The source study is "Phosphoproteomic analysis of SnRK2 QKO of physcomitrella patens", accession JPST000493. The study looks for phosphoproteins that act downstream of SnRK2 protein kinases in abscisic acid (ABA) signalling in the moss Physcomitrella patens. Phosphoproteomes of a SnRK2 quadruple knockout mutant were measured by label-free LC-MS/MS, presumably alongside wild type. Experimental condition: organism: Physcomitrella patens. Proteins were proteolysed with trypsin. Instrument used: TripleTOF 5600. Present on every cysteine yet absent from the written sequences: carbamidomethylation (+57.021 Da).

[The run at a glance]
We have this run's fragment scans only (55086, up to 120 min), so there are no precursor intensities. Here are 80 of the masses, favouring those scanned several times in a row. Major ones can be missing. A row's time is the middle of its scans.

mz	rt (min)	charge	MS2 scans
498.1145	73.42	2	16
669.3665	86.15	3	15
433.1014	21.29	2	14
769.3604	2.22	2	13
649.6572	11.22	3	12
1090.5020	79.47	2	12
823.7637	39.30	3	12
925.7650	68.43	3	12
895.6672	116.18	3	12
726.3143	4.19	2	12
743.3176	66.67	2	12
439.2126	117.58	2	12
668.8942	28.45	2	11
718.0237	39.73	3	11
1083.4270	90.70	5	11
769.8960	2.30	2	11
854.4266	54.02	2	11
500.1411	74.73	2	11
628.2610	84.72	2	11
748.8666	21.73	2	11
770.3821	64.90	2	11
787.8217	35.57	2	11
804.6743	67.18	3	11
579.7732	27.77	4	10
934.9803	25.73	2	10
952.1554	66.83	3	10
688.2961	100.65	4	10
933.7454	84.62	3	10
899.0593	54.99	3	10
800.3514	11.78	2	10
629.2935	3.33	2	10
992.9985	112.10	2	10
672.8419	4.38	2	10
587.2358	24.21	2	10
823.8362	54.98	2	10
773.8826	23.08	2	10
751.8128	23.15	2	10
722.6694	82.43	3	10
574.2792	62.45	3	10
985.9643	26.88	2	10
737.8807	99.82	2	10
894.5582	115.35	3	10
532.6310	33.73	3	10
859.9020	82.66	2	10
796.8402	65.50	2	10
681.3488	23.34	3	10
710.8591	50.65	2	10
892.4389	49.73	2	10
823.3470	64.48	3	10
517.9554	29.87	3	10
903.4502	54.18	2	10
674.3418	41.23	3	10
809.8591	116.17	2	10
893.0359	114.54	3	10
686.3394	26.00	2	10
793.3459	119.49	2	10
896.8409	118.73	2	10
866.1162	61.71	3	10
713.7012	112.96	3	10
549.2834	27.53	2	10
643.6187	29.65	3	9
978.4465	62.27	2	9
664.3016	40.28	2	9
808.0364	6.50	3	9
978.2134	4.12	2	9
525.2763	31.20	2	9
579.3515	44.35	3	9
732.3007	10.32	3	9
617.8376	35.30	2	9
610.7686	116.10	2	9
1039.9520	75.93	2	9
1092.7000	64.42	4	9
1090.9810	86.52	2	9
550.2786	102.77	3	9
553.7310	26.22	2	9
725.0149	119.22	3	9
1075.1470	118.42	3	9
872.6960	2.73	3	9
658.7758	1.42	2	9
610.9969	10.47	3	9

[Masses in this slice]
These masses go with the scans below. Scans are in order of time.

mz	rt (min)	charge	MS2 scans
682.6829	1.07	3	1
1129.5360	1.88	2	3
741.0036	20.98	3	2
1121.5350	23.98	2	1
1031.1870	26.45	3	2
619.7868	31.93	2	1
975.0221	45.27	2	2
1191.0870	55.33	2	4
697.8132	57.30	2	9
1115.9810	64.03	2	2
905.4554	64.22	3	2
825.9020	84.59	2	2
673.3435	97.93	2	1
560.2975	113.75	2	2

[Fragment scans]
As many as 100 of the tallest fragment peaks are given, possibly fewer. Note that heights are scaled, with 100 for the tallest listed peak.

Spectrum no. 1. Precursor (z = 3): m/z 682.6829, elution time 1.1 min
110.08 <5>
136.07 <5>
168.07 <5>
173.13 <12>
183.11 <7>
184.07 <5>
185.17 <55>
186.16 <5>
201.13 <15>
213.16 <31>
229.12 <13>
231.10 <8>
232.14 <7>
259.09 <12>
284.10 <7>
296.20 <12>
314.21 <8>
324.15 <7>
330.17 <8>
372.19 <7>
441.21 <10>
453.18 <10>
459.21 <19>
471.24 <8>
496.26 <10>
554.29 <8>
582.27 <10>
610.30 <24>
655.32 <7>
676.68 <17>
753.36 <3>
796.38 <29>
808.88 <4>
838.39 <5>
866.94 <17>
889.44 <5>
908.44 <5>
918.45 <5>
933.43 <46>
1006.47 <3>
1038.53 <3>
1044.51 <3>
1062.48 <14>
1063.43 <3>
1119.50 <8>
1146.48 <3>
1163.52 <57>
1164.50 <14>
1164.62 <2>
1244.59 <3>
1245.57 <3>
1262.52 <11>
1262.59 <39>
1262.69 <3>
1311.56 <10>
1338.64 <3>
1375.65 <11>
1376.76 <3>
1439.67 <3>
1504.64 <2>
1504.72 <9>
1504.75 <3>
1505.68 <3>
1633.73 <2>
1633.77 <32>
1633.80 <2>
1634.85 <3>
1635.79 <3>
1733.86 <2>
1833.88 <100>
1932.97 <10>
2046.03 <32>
Ranked matches:
1. LVTVEEIVTEHWNTYGR	99%
Annotation: 136.07 -> Y immonium; 173.13 -> internal-VT-CO; 183.11 -> internal-VT-H2O; 185.17 -> a(2); 201.13 -> internal-VT; 229.12 -> internal-VE; 231.10 -> internal-TE; 232.14 -> y(2); 259.09 -> internal-EE; 296.20 -> b(3)-H2O; 314.21 -> b(3); 324.15 -> internal-HW; 459.21 -> internal-TVEE; 496.26 -> y(4); 582.27 -> y(9)^2+; 610.30 -> y(5); 676.68 -> p-H2O^3+; 796.38 -> y(6); 808.88 -> y(13)-NH3^2+; 908.44 -> y(15)-H2O^2+; 933.43 -> y(7); 1062.48 -> y(8); 1146.48 -> y(9)-NH3; 1163.52 -> y(9); 1244.59 -> y(10)-H2O; 1245.57 -> y(10)-NH3; 1262.59 -> y(10); 1375.65 -> y(11); 1504.72 -> y(12); 1633.77 -> y(13); 1633.80 -> b(14)-H2O; 1833.88 -> y(15); 1932.97 -> y(16); 2046.03 -> p

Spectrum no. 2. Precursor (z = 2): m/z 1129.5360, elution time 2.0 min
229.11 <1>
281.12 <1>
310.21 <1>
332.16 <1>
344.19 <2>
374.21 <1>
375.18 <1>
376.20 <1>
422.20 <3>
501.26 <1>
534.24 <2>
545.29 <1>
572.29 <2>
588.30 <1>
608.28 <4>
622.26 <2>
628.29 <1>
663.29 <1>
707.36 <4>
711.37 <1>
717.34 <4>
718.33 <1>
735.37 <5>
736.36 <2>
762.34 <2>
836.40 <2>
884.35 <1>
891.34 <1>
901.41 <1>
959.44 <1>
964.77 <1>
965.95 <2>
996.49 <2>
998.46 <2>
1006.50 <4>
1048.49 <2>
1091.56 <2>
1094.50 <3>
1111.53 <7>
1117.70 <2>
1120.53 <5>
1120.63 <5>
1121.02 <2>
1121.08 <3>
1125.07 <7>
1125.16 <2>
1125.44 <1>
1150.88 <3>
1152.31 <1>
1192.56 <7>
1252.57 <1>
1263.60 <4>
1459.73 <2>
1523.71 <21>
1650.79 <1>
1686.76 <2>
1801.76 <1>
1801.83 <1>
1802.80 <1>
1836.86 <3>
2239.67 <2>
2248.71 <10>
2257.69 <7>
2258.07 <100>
Ranked matches:
1. LTIEDYPYAADGLEVWGAM(+15.99)K	99%
Annotation: 310.21 -> b(3)-H2O; 332.16 -> internal-PYA; 422.20 -> y(4); 572.29 -> b(5); 608.28 -> y(5); 707.36 -> y(6); 717.34 -> b(6)-H2O; 735.37 -> b(6); 836.40 -> y(7); 901.41 -> y(16)^2+; 1006.50 -> y(9); 1048.49 -> b(9)-H2O; 1120.53 -> p-H2O^2+; 1121.02 -> p-NH3^2+; 1192.56 -> y(11); 1252.57 -> b(11); 1263.60 -> y(12); 1459.73 -> y(14)-CH4SO; 1523.71 -> y(14); 1650.79 -> b(15); 1686.76 -> y(15); 1801.83 -> y(16); 1836.86 -> b(16); 2258.07 -> p

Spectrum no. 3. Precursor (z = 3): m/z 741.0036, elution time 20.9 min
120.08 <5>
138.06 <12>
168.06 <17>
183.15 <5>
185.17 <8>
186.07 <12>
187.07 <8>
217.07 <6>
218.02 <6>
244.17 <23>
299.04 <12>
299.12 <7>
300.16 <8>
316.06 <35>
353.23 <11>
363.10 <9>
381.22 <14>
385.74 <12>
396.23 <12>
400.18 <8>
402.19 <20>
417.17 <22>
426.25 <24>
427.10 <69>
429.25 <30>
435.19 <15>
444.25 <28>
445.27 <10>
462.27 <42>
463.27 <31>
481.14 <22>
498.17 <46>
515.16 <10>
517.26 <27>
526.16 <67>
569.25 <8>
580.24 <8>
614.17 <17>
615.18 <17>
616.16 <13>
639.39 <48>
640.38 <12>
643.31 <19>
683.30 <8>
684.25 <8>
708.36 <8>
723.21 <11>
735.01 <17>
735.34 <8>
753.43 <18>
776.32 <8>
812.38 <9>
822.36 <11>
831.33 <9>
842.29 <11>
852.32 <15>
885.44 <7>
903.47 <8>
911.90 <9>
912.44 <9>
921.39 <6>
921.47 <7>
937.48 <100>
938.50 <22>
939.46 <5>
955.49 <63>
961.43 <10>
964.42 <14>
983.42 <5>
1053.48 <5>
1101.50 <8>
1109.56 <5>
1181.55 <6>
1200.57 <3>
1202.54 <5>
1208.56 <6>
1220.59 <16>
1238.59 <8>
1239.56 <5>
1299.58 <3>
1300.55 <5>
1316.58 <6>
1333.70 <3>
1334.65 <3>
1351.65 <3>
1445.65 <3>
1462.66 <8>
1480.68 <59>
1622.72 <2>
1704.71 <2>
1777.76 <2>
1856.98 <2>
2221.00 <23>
Ranked matches:
1. EGIVLSAHNTSELEGS(+79.97)PDASK	98%
Annotation: 187.07 -> b(2); 300.16 -> b(3); 381.22 -> b(4)-H2O; 402.19 -> y(4)-H2O; 517.26 -> y(5); 643.31 -> y(7)-H3PO4; 708.36 -> p-H3PO4^3+; 735.01 -> p-H2O^3+; 735.34 -> p-NH3^3+; 776.32 -> y(14)^2+; 852.32 -> y(8)-H2O; 885.44 -> y(9)-H3PO4; 903.47 -> b(9)-H2O; 911.90 -> y(17)^2+; 912.44 -> y(18)-H3PO4^2+; 921.47 -> b(9); 961.43 -> y(18)^2+; 983.42 -> y(9); 1101.50 -> y(11)-H3PO4; 1109.56 -> b(11); 1202.54 -> y(12)-H3PO4; 1220.59 -> b(12)-H2O; 1238.59 -> b(12); 1300.55 -> y(12); 1316.58 -> y(13)-H3PO4; 1333.70 -> b(13)-H2O; 1334.65 -> b(13)-NH3

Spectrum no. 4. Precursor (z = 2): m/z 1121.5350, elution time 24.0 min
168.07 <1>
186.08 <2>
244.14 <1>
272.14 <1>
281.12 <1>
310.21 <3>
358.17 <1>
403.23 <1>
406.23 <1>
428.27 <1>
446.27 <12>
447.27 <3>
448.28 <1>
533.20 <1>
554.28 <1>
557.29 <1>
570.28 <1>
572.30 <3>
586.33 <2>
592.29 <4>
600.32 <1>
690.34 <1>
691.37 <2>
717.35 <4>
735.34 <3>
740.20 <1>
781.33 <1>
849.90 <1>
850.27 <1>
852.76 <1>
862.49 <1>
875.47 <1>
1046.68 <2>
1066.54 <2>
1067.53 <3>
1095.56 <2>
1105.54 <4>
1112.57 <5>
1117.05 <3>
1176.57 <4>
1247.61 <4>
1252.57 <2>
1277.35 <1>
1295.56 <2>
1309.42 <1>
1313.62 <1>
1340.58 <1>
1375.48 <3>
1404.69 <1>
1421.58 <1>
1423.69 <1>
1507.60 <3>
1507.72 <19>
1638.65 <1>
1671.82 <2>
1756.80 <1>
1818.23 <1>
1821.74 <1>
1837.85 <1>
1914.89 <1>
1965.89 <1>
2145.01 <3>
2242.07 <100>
Against scan 2, this peptide measures about 16.00 Da lighter. Shared peaks include scan 2's b(5) and b(11). Shifted by that mass: that scan's y(5) to 592.29, y(6) to 691.37, y(11) to 1176.57, y(12) to 1247.61, y(14) to 1507.72.
Ranked matches:
1. LTIEDYPYAADGLEVWGAMK	90%
Annotation: 310.21 -> b(3)-H2O; 554.28 -> b(5)-H2O; 572.30 -> b(5); 592.29 -> y(5); 691.37 -> y(6); 717.35 -> b(6)-H2O; 1105.54 -> y(10); 1176.57 -> y(11); 1247.61 -> y(12); 1252.57 -> b(11); 1507.72 -> y(14); 2242.07 -> p

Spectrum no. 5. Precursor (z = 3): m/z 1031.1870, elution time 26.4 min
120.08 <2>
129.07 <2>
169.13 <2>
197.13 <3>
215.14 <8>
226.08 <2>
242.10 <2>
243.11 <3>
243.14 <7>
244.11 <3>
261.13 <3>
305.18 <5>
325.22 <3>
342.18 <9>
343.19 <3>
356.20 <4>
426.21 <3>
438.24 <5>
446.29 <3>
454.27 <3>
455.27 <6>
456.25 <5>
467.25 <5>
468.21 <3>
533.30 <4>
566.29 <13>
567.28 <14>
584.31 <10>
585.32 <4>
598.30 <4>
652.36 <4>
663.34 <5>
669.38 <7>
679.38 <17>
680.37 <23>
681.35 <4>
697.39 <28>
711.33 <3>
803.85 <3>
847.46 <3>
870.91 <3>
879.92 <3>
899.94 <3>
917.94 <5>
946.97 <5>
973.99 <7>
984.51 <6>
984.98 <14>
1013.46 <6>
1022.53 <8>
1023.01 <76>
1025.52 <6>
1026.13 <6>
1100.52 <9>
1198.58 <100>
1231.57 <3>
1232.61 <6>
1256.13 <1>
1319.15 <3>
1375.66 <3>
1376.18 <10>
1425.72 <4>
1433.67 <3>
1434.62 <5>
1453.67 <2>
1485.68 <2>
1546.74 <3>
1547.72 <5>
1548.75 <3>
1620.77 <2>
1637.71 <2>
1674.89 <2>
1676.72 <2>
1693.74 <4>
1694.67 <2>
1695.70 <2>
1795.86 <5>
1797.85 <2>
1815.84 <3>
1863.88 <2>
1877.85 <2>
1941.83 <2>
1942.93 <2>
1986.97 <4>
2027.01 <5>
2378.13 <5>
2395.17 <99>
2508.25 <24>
Ranked matches:
1. ELVNQIPVGVTFTFLSDSCHSGGLIDSAK	90%
Annotation: 120.08 -> F immonium; 215.14 -> a(2); 243.11 -> internal-NQ; 243.14 -> b(2); 305.18 -> y(3); 343.19 -> y(7)-H2O^2+; 356.20 -> internal-NQI; 438.24 -> b(4)-H2O; 454.27 -> internal-PVGVT; 456.25 -> b(4); 533.30 -> y(5); 566.29 -> b(5)-H2O; 567.28 -> b(5)-NH3; 584.31 -> b(5); 679.38 -> b(6)-H2O; 680.37 -> b(6)-NH3; 697.39 -> b(6); 847.46 -> y(9); 984.51 -> y(10); 1013.46 -> y(19)-NH3^2+; 1025.52 -> p-NH3^3+; 1231.57 -> y(12); 1375.66 -> y(26)^2+; 1546.74 -> y(15); 2378.13 -> y(23)-NH3; 2395.17 -> y(23); 2508.25 -> y(24)

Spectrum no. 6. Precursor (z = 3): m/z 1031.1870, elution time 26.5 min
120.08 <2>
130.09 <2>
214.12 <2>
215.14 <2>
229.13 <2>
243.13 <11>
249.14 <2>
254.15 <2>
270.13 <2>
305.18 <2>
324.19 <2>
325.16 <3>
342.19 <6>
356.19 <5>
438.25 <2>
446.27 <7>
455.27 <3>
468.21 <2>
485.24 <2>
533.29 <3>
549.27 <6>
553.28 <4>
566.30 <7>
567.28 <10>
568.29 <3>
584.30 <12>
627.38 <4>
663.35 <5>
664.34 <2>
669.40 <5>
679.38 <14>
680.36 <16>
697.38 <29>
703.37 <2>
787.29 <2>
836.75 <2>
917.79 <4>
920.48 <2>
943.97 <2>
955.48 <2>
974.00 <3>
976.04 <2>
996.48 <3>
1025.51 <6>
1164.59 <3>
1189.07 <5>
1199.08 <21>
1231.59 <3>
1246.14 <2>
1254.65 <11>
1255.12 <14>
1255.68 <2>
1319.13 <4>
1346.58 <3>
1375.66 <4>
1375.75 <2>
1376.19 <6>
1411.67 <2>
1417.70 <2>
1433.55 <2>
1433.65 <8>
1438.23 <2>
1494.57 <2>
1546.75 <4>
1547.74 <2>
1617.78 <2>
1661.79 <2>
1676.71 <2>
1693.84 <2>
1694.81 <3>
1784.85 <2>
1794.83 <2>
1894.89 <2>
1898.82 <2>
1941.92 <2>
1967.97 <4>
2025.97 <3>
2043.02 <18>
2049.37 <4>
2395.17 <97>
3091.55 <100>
The same precursor as scan 5 and at about the same time. Recurring here: that scan's b(5), b(6), y(5), y(12), y(23) and y(26)^2+.
Ranked matches:
1. ELVNQIPVGVTFTFLSDSCHSGGLIDSAK	90%
Annotation: 120.08 -> F immonium; 130.09 -> y(1)-NH3; 214.12 -> internal-VN; 324.19 -> b(3)-H2O; 356.19 -> internal-NQI; 533.29 -> y(5); 566.30 -> b(5)-H2O; 567.28 -> b(5)-NH3; 584.30 -> b(5); 669.40 -> a(6); 679.38 -> b(6)-H2O; 680.36 -> b(6)-NH3; 697.38 -> b(6); 1025.51 -> p-NH3^3+; 1189.07 -> y(23)-H2O^2+; 1231.59 -> y(12); 1254.65 -> y(24)^2+; 1346.58 -> y(13); 1375.66 -> y(26)^2+; 1433.65 -> y(14); 1794.83 -> y(17); 1941.92 -> y(18); 2395.17 -> y(23); 3091.55 -> p

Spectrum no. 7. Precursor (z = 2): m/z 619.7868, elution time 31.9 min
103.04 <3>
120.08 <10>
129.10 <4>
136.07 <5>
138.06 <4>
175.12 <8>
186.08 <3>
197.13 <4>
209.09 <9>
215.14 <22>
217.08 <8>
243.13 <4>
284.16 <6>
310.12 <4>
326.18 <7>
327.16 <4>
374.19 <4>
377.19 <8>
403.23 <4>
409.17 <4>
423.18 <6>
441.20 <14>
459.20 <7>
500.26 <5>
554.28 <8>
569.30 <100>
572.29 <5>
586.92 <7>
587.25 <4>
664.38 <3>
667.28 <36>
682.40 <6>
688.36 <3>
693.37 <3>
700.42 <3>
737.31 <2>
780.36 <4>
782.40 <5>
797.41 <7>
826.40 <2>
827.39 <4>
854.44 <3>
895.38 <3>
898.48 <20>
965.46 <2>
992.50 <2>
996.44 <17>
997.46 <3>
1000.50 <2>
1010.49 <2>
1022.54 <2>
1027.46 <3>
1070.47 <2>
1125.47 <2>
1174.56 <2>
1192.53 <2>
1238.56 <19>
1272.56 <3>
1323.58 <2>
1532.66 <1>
Ranked matches:
1. ELTDIPS(+79.97)IDR	99%
Annotation: 215.14 -> a(2); 217.08 -> internal-TD; 243.13 -> b(2); 403.23 -> y(3); 441.20 -> b(4)-H2O; 554.28 -> b(5)-H2O; 569.30 -> y(5)-H3PO4; 572.29 -> b(5); 667.28 -> y(5); 780.36 -> y(6); 797.41 -> y(7)-H3PO4; 895.38 -> y(7); 996.44 -> y(8); 1238.56 -> p

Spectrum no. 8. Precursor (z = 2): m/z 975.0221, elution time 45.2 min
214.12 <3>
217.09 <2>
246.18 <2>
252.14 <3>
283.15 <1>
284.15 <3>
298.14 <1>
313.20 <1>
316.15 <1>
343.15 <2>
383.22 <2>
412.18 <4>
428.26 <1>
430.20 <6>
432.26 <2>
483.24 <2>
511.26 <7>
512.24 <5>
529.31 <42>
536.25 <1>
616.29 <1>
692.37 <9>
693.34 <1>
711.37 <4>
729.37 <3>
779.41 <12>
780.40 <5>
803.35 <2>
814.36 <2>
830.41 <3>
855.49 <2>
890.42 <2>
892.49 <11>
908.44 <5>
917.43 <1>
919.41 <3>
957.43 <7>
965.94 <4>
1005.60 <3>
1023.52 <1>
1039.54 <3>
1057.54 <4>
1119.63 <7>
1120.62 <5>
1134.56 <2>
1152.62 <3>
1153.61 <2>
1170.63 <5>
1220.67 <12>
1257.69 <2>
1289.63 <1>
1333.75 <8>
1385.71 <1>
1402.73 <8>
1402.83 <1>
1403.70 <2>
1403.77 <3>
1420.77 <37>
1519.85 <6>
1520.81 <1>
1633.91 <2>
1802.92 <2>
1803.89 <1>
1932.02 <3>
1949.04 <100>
Ranked matches:
1. ESVNVSLTNLLSYPWVK	99%
Annotation: 214.12 -> internal-VN; 217.09 -> b(2); 246.18 -> y(2); 298.14 -> b(3)-H2O; 316.15 -> b(3); 412.18 -> b(4)-H2O; 430.20 -> b(4); 432.26 -> y(3); 511.26 -> b(5)-H2O; 512.24 -> b(5)-NH3; 529.31 -> y(4); 616.29 -> b(6); 692.37 -> y(5); 711.37 -> b(7)-H2O; 729.37 -> b(7); 779.41 -> y(6); 830.41 -> b(8); 892.49 -> y(7); 1039.54 -> b(10)-H2O; 1057.54 -> b(10); 1119.63 -> y(9); 1152.62 -> b(11)-H2O; 1153.61 -> b(11)-NH3; 1170.63 -> b(11); 1220.67 -> y(10); 1257.69 -> b(12); 1333.75 -> y(11); 1402.73 -> b(13)-H2O; 1403.70 -> b(13)-NH3; 1403.77 -> y(12)-NH3; 1420.77 -> y(12); 1519.85 -> y(13); 1633.91 -> y(14); 1802.92 -> b(16); 1949.04 -> p

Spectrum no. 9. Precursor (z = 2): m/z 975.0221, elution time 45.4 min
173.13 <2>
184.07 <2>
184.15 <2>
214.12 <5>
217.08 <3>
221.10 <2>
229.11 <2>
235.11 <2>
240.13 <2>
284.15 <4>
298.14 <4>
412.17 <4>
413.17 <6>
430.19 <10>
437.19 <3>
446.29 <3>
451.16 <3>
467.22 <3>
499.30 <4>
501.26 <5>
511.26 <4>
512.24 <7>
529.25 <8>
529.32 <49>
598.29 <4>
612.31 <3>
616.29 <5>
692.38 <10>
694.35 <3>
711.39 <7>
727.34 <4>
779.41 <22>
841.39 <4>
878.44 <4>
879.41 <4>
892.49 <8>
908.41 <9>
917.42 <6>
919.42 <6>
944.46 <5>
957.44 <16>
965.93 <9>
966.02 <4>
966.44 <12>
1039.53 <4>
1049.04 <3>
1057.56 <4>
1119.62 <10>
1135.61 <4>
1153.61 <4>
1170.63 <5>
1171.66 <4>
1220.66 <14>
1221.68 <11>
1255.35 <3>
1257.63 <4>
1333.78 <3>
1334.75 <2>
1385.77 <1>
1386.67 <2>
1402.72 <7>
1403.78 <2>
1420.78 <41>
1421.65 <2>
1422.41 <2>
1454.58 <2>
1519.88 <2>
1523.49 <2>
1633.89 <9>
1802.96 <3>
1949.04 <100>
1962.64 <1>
The same precursor as scan 8 and at about the same time. The peaks in common include that scan's y(5), y(6), y(7), y(9), y(10), y(12), y(13) and y(14).
Ranked matches:
1. ESVNVSLTNLLSYPWVK	99%
Annotation: 214.12 -> internal-VN; 217.08 -> b(2); 298.14 -> b(3)-H2O; 413.17 -> b(4)-NH3; 430.19 -> b(4); 511.26 -> b(5)-H2O; 512.24 -> b(5)-NH3; 529.32 -> y(4); 598.29 -> b(6)-H2O; 616.29 -> b(6); 692.38 -> y(5); 779.41 -> y(6); 892.49 -> y(7); 944.46 -> b(9); 966.02 -> p-H2O^2+; 1039.53 -> b(10)-H2O; 1057.56 -> b(10); 1119.62 -> y(9); 1153.61 -> b(11)-NH3; 1170.63 -> b(11); 1220.66 -> y(10); 1402.72 -> b(13)-H2O; 1403.78 -> y(12)-NH3; 1420.78 -> y(12); 1519.88 -> y(13); 1633.89 -> y(14); 1802.96 -> b(16); 1949.04 -> p

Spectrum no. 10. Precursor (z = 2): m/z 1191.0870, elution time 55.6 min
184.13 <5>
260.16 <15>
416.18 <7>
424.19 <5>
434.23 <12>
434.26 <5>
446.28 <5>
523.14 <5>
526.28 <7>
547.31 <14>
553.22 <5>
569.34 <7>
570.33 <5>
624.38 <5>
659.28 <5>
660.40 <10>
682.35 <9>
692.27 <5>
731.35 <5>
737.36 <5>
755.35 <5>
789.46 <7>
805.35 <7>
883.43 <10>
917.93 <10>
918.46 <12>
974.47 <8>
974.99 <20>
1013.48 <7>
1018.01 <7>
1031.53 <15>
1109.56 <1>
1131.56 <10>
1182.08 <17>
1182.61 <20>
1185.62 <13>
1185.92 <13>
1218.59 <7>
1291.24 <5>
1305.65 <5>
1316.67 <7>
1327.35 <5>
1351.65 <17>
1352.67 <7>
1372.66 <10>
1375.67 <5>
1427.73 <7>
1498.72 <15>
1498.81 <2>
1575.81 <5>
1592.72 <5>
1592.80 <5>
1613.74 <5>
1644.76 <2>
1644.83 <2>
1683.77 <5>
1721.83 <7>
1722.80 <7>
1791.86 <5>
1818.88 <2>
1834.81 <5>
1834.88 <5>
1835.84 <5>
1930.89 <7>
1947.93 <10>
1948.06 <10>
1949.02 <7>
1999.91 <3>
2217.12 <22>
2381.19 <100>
Ranked matches:
1. VLNLEEGGAFTSSSAEEILSSLQ	99%
Annotation: 260.16 -> y(2); 434.23 -> y(4); 547.31 -> y(5); 660.40 -> y(6); 918.46 -> y(8); 1013.48 -> b(10)-NH3; 1131.56 -> b(11); 1182.08 -> p-H2O^2+; 1218.59 -> b(12); 1305.65 -> b(13); 1351.65 -> y(13); 1498.72 -> y(14); 1592.72 -> b(16); 1683.77 -> y(17); 1834.88 -> b(18); 1930.89 -> b(19)-NH3; 1947.93 -> b(19); 2217.12 -> b(22)-H2O

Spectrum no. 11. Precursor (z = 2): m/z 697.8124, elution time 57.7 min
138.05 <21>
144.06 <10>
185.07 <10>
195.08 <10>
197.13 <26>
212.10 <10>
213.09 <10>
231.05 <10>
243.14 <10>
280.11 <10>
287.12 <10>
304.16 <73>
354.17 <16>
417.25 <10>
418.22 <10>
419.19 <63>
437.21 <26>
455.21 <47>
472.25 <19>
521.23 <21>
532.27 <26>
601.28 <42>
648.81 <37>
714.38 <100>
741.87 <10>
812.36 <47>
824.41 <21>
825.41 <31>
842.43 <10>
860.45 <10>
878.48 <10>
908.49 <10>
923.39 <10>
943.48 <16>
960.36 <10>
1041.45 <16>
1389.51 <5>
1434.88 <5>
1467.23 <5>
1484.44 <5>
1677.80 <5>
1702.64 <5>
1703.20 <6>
Ranked matches:
1. (-17.03)-QIETQLS(+79.97)LDER	99%
Annotation: 197.13 -> a(2); 304.16 -> y(2); 354.17 -> b(3); 419.19 -> y(3); 437.21 -> b(4)-H2O; 455.21 -> b(4); 472.25 -> y(8)-H3PO4^2+; 521.23 -> y(8)^2+; 532.27 -> y(4); 601.28 -> y(5)-H3PO4; 714.38 -> y(6)-H3PO4; 812.36 -> y(6); 842.43 -> y(7)-H3PO4; 923.39 -> y(7)-NH3; 943.48 -> y(8)-H3PO4; 1041.45 -> y(8)

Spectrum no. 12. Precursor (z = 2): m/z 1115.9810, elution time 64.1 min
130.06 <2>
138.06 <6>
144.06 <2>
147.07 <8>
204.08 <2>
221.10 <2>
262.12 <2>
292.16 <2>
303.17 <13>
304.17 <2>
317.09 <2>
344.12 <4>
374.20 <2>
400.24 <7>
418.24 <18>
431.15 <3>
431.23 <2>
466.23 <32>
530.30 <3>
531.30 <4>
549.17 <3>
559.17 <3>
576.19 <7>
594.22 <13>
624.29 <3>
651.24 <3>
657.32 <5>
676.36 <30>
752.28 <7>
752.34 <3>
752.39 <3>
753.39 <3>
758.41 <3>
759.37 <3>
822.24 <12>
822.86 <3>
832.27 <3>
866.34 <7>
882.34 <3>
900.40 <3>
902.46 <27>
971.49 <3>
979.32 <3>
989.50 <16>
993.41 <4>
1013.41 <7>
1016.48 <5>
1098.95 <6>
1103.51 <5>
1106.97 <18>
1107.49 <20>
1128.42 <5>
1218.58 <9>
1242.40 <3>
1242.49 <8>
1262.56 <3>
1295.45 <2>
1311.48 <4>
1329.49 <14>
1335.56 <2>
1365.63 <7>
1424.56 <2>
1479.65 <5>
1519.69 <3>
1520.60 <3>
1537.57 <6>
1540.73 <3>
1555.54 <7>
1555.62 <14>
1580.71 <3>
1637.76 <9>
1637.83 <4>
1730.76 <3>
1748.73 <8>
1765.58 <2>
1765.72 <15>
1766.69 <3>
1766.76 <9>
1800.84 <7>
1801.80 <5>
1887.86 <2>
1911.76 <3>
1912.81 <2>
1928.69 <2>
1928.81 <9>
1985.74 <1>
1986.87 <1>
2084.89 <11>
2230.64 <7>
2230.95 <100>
Ranked matches:
1. NDNSYGTNFDNSPEPIYGVQ	99%
Annotation: 147.07 -> y(1); 303.17 -> y(3); 344.12 -> b(3); 431.15 -> b(4); 466.23 -> y(4); 530.30 -> internal-PIYGV; 576.19 -> b(5)-H2O; 594.22 -> b(5); 651.24 -> b(6); 676.36 -> y(6); 752.28 -> b(7); 866.34 -> b(8); 902.46 -> y(8); 971.49 -> y(9)-H2O; 989.50 -> y(9); 1013.41 -> b(9); 1106.97 -> p-H2O^2+; 1128.42 -> b(10); 1218.58 -> y(11); 1242.49 -> b(11); 1311.48 -> b(12)-H2O; 1329.49 -> b(12); 1365.63 -> y(12); 1479.65 -> y(13); 1537.57 -> b(14)-H2O; 1555.62 -> b(14); 1580.71 -> y(14); 1637.76 -> y(15); 1748.73 -> b(16)-NH3; 1765.72 -> b(16); 1800.84 -> y(16); 1887.86 -> y(17); 1911.76 -> b(17)-NH3; 1928.81 -> b(17); 2084.89 -> b(19); 2230.95 -> p

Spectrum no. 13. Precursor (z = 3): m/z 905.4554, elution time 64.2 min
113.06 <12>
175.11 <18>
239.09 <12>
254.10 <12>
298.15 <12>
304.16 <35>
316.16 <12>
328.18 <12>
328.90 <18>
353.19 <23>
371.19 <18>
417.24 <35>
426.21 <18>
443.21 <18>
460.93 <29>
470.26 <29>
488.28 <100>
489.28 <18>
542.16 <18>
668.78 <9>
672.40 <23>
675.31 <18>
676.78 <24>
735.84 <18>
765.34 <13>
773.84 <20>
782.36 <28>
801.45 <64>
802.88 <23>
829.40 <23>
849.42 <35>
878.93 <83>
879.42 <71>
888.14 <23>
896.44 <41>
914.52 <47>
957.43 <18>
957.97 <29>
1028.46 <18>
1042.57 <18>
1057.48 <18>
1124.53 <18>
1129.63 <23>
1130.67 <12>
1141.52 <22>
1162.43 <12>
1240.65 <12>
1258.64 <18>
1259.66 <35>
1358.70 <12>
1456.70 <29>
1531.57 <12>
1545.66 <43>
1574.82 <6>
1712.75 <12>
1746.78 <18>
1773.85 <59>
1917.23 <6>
Ranked matches:
1. EAVAVNDEEAITDVESQLEAIAIER	90%
Annotation: 304.16 -> y(2); 353.19 -> b(4)-H2O; 371.19 -> b(4); 417.24 -> y(3); 443.21 -> internal-EEAI; 470.26 -> b(5); 488.28 -> y(4); 672.40 -> y(6); 801.45 -> y(7); 914.52 -> y(8); 957.43 -> b(9); 1028.46 -> b(10); 1042.57 -> y(9); 1124.53 -> b(11)-NH3; 1129.63 -> y(10); 1141.52 -> b(11); 1240.65 -> y(11)-H2O; 1456.70 -> b(14)

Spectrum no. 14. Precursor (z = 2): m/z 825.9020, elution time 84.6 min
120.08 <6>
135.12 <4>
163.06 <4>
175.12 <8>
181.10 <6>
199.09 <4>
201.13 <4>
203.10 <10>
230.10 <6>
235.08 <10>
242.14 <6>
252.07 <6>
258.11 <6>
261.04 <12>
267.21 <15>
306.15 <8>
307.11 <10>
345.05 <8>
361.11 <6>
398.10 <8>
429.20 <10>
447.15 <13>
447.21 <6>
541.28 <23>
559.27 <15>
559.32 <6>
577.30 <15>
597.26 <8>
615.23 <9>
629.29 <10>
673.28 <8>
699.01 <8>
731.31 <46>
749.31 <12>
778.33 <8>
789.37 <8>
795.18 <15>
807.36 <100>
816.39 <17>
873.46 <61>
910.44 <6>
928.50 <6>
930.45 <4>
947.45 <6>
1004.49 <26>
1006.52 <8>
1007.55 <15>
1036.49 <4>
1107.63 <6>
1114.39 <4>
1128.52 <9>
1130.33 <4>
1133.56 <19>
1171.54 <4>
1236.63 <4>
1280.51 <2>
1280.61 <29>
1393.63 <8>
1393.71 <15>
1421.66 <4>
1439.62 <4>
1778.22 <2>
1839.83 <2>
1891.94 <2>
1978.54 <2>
Ranked matches:
1. EQIFEMPTGGAAIMR	90%
Annotation: 120.08 -> F immonium; 175.12 -> y(1); 258.11 -> b(2); 629.29 -> b(5)-H2O; 778.33 -> b(6); 873.46 -> y(9); 1004.49 -> y(10); 1133.56 -> y(11); 1280.61 -> y(12); 1393.71 -> y(13)

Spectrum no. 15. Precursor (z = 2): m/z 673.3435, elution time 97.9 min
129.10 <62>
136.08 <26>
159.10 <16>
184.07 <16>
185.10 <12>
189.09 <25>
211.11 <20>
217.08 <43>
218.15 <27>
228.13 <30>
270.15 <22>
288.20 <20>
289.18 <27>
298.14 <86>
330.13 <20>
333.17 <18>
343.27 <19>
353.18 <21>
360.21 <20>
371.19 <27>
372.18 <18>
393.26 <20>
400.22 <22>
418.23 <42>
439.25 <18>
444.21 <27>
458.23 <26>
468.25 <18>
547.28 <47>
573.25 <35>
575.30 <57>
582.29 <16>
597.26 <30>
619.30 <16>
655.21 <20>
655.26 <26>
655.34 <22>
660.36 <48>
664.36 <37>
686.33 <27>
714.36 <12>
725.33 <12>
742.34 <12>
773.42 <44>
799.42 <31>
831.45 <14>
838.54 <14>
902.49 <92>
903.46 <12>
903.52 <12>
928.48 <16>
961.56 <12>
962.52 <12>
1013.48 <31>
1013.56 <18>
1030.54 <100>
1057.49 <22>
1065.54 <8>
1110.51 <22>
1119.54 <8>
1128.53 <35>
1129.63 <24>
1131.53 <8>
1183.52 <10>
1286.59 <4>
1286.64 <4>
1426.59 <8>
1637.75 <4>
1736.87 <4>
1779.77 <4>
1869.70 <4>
Ranked matches:
1. DTVQELLEEAKA	99%
Annotation: 189.09 -> a(2); 217.08 -> b(2); 218.15 -> y(2); 289.18 -> y(3); 298.14 -> b(3)-H2O; 353.18 -> internal-QEL-H2O; 371.19 -> internal-QEL; 400.22 -> y(4)-H2O; 418.23 -> y(4); 444.21 -> b(4); 547.28 -> y(5); 573.25 -> b(5); 660.36 -> y(6); 686.33 -> b(6); 799.42 -> b(7); 902.49 -> y(8); 928.48 -> b(8); 1030.54 -> y(9); 1057.49 -> b(9); 1110.51 -> b(10)-H2O; 1128.53 -> b(10); 1129.63 -> y(10)

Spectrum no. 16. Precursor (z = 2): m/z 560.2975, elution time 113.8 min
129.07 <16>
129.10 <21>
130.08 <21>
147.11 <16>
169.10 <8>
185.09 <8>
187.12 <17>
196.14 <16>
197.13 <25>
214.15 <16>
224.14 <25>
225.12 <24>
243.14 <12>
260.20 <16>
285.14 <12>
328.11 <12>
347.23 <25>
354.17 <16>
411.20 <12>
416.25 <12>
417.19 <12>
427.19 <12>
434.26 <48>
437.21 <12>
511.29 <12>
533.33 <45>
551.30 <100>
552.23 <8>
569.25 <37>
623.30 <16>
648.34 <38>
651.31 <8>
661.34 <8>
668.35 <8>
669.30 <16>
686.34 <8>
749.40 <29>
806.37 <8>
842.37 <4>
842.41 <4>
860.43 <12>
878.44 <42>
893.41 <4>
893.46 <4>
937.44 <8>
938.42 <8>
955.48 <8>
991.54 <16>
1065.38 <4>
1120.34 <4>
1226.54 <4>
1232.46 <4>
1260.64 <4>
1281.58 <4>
Ranked matches:
1. QLETDVSSLK	99%
Annotation: 129.10 -> y(1)-H2O; 130.08 -> y(1)-NH3; 214.15 -> a(2); 224.14 -> b(2)-H2O; 260.20 -> y(2); 347.23 -> y(3); 416.25 -> y(4)-H2O; 434.26 -> y(4); 533.33 -> y(5); 551.30 -> p-H2O^2+; 569.25 -> b(5)-H2O; 669.30 -> b(6)-NH3; 686.34 -> b(6); 749.40 -> y(7); 860.43 -> y(8)-H2O; 878.44 -> y(8); 955.48 -> b(9)-H2O; 991.54 -> y(9)

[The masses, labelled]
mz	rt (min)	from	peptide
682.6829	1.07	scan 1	LVTVEEIVTEHWNTYGR
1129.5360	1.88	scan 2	LTIEDYPYAADGLEVWGAM(+15.99)K
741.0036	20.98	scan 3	EGIVLSAHNTSELEGS(+79.97)PDASK
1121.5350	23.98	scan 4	LTIEDYPYAADGLEVWGAMK
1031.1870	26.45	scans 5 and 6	ELVNQIPVGVTFTFLSDSCHSGGLIDSAK
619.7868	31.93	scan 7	ELTDIPS(+79.97)IDR
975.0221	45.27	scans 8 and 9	ESVNVSLTNLLSYPWVK
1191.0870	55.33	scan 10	VLNLEEGGAFTSSSAEEILSSLQ
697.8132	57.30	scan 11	(-17.03)-QIETQLS(+79.97)LDER
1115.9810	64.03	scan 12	NDNSYGTNFDNSPEPIYGVQ
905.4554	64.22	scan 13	EAVAVNDEEAITDVESQLEAIAIER
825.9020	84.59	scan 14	EQIFEMPTGGAAIMR
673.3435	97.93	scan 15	DTVQELLEEAKA
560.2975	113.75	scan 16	QLETDVSSLK